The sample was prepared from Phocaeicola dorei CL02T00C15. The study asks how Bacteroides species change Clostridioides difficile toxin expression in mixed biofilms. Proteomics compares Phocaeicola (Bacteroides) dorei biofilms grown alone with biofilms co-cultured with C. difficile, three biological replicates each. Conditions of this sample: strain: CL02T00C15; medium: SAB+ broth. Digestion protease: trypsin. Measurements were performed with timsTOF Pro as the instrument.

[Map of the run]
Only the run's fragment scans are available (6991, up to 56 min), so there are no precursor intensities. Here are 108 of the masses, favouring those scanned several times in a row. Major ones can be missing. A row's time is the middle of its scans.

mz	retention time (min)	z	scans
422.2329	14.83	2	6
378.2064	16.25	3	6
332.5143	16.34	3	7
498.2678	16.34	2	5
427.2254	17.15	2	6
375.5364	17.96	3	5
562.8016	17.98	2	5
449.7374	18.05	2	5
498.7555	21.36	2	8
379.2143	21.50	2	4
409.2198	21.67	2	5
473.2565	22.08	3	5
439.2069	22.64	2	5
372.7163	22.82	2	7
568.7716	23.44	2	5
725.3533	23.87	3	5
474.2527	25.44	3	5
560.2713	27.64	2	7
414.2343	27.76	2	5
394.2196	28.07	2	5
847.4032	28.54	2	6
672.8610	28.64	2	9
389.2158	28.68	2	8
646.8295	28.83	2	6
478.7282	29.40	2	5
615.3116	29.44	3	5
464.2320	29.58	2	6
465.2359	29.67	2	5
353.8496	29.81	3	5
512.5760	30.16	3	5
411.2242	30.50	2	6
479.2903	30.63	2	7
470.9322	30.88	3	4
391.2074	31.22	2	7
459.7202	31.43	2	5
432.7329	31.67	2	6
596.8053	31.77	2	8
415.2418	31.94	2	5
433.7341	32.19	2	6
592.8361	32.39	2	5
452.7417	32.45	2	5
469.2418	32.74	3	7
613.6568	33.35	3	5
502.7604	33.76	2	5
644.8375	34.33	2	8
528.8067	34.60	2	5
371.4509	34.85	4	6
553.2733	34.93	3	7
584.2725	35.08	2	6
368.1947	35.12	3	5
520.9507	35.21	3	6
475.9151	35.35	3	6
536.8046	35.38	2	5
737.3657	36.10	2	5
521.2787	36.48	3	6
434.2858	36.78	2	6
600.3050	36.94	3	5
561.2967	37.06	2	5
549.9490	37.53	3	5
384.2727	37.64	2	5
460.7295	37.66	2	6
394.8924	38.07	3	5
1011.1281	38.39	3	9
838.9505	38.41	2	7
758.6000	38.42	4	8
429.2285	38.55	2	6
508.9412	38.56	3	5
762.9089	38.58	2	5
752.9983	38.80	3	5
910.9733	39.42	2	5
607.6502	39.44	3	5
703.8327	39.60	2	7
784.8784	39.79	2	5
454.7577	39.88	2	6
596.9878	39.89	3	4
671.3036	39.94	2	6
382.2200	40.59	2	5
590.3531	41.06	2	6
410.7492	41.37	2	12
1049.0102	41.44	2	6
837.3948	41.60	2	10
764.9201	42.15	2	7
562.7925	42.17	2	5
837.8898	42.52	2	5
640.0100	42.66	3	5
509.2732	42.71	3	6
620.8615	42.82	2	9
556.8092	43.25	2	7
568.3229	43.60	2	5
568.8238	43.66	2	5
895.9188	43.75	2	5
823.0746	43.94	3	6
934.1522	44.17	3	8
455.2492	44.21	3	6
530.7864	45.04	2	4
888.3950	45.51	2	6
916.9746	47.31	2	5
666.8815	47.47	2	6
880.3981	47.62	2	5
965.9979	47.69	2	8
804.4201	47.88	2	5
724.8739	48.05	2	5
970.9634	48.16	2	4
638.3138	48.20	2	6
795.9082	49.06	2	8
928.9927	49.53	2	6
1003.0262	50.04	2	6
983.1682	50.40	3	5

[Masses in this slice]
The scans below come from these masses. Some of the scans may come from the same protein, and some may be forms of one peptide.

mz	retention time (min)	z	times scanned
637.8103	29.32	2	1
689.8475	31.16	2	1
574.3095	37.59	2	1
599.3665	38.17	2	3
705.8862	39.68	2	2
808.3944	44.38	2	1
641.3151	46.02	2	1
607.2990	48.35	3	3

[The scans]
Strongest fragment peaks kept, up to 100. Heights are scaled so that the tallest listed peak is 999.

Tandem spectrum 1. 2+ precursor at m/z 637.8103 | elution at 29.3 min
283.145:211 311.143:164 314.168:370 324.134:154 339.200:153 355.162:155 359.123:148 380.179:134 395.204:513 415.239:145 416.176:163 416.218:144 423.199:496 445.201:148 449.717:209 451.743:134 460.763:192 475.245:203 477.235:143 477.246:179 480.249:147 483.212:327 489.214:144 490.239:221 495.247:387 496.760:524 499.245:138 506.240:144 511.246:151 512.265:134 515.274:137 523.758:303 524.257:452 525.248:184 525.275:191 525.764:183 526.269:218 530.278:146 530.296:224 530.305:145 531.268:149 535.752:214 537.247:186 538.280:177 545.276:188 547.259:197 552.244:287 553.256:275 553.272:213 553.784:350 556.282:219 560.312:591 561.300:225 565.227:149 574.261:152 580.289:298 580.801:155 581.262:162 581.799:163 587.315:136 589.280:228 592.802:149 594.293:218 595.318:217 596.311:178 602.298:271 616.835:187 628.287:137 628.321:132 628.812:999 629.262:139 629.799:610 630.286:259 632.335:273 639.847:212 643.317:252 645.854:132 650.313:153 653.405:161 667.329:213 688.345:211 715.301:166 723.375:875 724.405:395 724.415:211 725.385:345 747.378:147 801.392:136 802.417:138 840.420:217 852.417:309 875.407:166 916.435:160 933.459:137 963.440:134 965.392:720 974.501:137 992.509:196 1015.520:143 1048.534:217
Call: DLGHEYGAVTGR
Match confidence: almost certain, 99%
Source protein: Adenylosuccinate synthetase (purA, A0A076J5F3)
Peaks accounted for:
- parent-18^2, 628.812
- y(7), 723.375
- y(6), 560.312
- a(4), 395.204
- b(4), 423.199
- y(9)^2, 495.247
- y(8), 852.417
- y(10)^2, 523.758
- y(11)^2, 580.289
- b(5), 552.244
- b(6), 715.301

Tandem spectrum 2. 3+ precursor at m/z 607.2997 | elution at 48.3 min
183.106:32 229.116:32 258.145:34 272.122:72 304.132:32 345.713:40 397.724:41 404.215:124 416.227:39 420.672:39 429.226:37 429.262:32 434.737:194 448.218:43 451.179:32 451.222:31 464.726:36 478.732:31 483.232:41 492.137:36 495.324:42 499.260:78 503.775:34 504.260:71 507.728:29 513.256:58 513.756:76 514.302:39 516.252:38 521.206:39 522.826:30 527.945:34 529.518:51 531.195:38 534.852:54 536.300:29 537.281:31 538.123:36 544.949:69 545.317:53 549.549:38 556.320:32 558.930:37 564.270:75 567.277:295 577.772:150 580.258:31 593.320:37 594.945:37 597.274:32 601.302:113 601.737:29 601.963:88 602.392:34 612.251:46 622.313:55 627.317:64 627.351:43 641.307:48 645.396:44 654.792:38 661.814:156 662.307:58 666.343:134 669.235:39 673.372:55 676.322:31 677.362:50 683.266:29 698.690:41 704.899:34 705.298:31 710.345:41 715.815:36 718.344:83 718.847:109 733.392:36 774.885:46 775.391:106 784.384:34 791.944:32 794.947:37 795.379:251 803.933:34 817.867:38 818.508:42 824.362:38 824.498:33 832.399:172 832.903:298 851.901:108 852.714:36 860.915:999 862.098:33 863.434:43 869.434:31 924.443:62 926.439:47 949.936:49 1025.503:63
Call: VGDILHNFEEVYGEAK
Match confidence: almost certain, 99%
Source protein: Adenylosuccinate synthetase (purA, A0A076J5F3)
Peaks accounted for:
- y(15)^2, 860.915
- y(14)^2 M+1, 832.903
- y(5), 567.277
- y(7), 795.379
- y(14)^2, 832.399
- y(11)^2, 661.814
- b(10)^2, 577.772
- y(6), 666.343
- y(4), 404.215
- parent-18^3, 601.302
- y(12)^2 M+1, 718.847
- y(15)-18^2, 851.901
- y(12)^2, 718.344
- b(3), 272.122
- b(9)-18^2, 504.260
- b(11)^2, 627.317
- b(9), 1025.503
- y(8), 924.443
- b(9)^2, 513.256
- y(13)^2, 774.885
- internal DI, 229.116

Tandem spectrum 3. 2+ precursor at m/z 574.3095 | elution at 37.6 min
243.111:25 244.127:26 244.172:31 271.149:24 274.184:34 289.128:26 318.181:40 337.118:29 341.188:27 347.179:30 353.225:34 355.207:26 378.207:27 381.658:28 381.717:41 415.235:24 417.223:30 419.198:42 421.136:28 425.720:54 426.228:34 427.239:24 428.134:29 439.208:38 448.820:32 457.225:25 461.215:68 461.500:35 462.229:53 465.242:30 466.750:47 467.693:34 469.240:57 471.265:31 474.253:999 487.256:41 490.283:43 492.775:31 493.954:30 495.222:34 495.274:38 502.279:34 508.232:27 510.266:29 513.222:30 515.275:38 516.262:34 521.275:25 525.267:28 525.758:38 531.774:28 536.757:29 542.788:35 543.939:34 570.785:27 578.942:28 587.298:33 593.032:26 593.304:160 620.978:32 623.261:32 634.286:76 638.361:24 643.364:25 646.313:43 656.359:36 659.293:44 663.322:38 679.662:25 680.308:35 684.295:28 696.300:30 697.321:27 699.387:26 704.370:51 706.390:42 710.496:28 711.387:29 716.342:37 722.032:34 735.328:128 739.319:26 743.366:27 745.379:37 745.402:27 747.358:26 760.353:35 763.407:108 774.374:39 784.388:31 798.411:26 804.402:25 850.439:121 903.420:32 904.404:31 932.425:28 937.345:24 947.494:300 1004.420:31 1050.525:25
Call: SIPSGIFQGNK
Match confidence: almost certain, 99%
Source protein: Adenylosuccinate synthetase (purA, A0A076J5F3)
Peaks accounted for:
- y(9)^2, 474.253
- y(9), 947.494
- y(5), 593.304
- y(8), 850.439
- y(7), 763.407
- y(8)^2, 425.720
- y(6), 706.390
- y(3), 318.181
- y(9)-18^2, 465.242
- y(2)-17, 244.127

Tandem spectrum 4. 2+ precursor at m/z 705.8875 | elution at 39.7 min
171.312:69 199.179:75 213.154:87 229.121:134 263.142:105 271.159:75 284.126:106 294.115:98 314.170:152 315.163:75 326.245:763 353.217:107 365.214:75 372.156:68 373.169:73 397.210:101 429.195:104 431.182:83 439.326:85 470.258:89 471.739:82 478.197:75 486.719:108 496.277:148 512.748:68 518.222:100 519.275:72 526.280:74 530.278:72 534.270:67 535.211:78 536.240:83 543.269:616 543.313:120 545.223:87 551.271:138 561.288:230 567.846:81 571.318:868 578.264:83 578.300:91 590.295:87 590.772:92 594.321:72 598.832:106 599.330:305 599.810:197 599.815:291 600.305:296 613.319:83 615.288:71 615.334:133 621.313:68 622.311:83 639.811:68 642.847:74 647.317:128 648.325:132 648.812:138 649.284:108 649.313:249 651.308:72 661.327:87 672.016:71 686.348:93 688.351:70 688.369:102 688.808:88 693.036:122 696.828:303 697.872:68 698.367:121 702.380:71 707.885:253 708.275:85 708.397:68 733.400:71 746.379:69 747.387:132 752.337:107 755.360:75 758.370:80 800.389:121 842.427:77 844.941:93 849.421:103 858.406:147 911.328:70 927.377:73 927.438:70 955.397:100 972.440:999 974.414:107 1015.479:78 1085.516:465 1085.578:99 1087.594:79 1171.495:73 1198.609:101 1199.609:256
Call: VIIIN[Deamidated]GNDPDAIR
Match confidence: about even, 45%
Close rivals: VIIINGN[Deamidated]DPDAIR (about even, 40%)
The peaks do not settle the modification site.
Source protein: transketolase (E1I98_10425, A0A4R4GKU8)
Peaks accounted for under the best match:
- y(9), 972.440
- y(5), 571.318
- b(3), 326.245
- y(10)^2, 543.269
- y(10), 1085.516
- y(11)^2, 599.810
- y(7), 800.389
- y(9)^2, 486.719
- internal PDA, 284.126
- internal PDAI, 397.210
- y(11), 1198.609
- y(9)-17, 955.397
- y(6), 686.348
- b(4), 439.326
- b(7)-17, 708.397
- y(10)-18^2, 534.270

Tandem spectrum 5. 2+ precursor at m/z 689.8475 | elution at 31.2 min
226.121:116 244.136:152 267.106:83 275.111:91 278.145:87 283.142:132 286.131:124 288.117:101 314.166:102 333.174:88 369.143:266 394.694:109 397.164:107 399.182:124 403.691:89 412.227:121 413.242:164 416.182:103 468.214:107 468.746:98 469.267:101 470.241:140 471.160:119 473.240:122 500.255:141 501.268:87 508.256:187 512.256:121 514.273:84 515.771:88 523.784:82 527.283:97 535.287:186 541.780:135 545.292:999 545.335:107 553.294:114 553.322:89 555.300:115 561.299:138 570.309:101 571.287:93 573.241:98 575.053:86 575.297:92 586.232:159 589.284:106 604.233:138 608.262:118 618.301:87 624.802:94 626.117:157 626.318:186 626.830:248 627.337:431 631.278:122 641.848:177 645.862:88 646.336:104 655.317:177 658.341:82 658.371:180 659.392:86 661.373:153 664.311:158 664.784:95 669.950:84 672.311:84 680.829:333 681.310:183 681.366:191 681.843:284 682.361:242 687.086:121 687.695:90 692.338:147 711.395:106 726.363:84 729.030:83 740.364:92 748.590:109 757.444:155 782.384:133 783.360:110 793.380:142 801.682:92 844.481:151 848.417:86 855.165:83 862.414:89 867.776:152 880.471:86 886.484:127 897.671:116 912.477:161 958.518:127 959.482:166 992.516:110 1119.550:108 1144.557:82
Call: EYQNSVIPTEAK
Match confidence: highly likely, 90%
Source protein: transketolase (E1I98_10425, A0A4R4GKU8)
Peaks accounted for:
- y(5), 545.292
- y(6), 658.371
- y(7), 757.444
- y(8), 844.481
- b(5)-18, 604.233
- y(9), 958.518
- y(5)-18, 527.283

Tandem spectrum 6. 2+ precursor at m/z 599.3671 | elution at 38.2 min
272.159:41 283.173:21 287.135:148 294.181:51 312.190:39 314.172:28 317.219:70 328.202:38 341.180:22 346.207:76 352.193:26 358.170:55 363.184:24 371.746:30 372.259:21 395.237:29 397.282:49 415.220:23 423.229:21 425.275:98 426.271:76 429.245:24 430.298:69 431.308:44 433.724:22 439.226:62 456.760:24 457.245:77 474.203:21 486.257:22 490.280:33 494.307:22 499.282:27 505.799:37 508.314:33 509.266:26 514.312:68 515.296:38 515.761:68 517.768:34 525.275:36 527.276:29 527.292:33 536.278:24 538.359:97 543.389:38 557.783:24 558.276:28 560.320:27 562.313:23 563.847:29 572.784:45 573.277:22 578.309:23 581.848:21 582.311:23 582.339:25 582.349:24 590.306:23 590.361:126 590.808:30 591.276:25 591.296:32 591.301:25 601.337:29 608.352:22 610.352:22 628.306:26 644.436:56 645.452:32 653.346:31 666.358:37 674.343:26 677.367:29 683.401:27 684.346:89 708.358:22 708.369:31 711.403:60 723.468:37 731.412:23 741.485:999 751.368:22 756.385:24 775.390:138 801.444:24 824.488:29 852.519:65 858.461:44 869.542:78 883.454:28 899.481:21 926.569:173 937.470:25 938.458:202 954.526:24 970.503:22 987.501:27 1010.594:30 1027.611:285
Call: AVTGQPTLIIGK
Match confidence: almost certain, 99%
Source protein: transketolase (E1I98_10425, A0A4R4GKU8)
Peaks accounted for:
- y(7), 741.485
- y(10), 1027.611
- y(9), 926.569
- internal TGQ, 287.135
- parent-18^2, 590.361
- internal PTLI, 425.275
- internal PTLII, 538.359
- y(8), 869.542
- b(5), 457.245
- y(8)-18^2, 426.271
- y(3), 317.219
- y(4), 430.298
- y(10)^2, 514.312
- y(8)-17, 852.519
- b(5)-18, 439.226
- y(6), 644.436
- internal PTL-18, 294.181
- internal LIIG, 397.282
- b(3), 272.159
- internal PTL, 312.190
- y(5), 543.389
- y(10)-17^2, 505.799
- y(7)-18, 723.468
- y(10)-17, 1010.594
- y(11)^2, 563.847
- a(5), 429.245
- b(6)-18, 536.278

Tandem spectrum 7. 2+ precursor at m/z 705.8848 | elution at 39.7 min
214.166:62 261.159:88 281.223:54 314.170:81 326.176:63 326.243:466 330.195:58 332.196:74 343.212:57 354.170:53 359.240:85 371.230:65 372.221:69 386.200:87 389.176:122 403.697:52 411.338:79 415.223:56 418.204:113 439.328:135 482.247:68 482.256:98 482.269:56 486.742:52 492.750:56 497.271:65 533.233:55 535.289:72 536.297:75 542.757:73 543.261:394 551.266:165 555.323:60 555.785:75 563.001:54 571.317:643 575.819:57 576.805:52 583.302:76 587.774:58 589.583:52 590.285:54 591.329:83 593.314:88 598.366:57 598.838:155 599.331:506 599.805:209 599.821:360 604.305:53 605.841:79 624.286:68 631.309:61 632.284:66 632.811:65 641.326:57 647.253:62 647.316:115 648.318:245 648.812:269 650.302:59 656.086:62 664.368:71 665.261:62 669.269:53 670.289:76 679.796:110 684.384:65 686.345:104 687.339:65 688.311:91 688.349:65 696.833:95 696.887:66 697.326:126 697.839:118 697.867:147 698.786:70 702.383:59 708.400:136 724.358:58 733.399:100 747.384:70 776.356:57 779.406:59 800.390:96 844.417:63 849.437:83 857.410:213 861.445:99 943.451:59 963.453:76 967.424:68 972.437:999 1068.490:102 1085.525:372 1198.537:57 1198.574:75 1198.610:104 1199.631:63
Call: VIIIN[Deamidated]GNDPDAIR
Match confidence: almost certain, 99%
Source protein: transketolase (E1I98_10425, A0A4R4GKU8)
Peaks accounted for:
- y(9), 972.437
- y(5), 571.317
- b(3), 326.243
- y(10)^2, 543.261
- y(10), 1085.525
- y(8), 857.410
- y(11)^2, 599.805
- b(7)-17, 708.400
- b(4), 439.328
- y(6), 686.345
- y(11), 1198.610
- y(10)-17, 1068.490
- y(7), 800.390
- y(3), 359.240

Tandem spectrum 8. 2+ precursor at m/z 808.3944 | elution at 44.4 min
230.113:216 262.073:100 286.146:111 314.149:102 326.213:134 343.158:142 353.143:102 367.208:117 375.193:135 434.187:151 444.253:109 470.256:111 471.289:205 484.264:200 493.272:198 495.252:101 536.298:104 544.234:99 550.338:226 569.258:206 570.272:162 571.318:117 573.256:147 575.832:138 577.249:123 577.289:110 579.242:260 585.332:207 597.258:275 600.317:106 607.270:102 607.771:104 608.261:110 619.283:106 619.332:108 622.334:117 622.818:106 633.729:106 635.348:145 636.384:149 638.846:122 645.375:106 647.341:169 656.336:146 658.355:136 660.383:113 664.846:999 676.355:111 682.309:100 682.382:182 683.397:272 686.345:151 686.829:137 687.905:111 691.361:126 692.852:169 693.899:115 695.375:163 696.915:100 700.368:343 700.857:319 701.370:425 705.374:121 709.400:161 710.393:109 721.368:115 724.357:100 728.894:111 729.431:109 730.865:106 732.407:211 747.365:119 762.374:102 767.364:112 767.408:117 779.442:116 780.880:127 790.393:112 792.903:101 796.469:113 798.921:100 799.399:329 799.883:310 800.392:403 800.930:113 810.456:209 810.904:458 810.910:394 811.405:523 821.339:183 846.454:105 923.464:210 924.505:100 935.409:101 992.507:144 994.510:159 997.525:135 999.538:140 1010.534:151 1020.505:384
Call: SLNYEYNITELEK
Match confidence: highly likely, 90%
Source protein: Adenylosuccinate synthetase (purA, A0A076J5F3)
Peaks accounted for:
- parent-17^2 M+1, 800.392
- parent-18^2, 799.399
- parent-17^2, 799.883
- y(6), 732.407
- y(8)-17, 992.507
- y(5), 619.332
- y(7), 846.454
- b(5), 607.270

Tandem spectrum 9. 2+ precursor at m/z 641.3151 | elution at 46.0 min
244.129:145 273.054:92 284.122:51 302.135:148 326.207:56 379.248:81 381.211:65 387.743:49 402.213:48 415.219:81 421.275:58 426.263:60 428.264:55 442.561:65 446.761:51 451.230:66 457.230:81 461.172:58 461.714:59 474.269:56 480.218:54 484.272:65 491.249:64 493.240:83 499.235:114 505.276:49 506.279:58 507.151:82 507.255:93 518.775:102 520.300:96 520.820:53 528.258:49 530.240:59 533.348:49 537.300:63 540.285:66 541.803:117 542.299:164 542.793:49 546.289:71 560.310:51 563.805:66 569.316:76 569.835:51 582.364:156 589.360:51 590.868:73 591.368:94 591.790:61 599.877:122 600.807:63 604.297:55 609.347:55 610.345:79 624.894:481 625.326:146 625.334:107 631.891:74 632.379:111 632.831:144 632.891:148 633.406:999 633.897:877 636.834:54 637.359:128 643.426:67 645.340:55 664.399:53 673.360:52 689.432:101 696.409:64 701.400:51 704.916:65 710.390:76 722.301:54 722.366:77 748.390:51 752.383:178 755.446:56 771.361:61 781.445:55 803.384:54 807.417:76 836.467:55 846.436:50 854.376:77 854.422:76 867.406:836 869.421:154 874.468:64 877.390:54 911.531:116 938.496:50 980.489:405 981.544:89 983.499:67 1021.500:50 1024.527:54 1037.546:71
Call: SDVLDDFETIK
Match confidence: almost certain, 99%
Source protein: Adenylosuccinate synthetase (purA, A0A076J5F3)
Peaks accounted for:
- y(7), 867.406
- y(8), 980.489
- y(6), 752.383
- b(3), 302.135
- y(5), 637.359
- b(4), 415.219
- y(9)^2, 540.285
- b(5), 530.240
- b(3)-18, 284.122

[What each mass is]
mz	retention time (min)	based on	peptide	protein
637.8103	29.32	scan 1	DLGHEYGAVTGR	purA
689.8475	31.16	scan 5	EYQNSVIPTEAK	transketolase (A0A4R4GKU8)
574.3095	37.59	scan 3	SIPSGIFQGNK	purA
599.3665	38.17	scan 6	AVTGQPTLIIGK	transketolase (A0A4R4GKU8)
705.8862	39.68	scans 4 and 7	VIIIN[Deamidated]GNDPDAIR	transketolase (A0A4R4GKU8)
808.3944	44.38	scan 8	SLNYEYNITELEK	purA
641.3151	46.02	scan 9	SDVLDDFETIK	purA
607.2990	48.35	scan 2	VGDILHNFEEVYGEAK	purA

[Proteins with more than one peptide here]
- Scans 1, 2, 3, 8 and 9: 5 peptides of Adenylosuccinate synthetase (purA, A0A076J5F3). These scans cover residues 54-64, 148-163, 172-184, 289-300 and 329-339 of its 423 residues.
- Scans 4, 5, 6 and 7: 3 peptides of transketolase (E1I98_10425, A0A4R4GKU8). These scans cover residues 210-222, 230-241 and 602-613 of its 670 residues.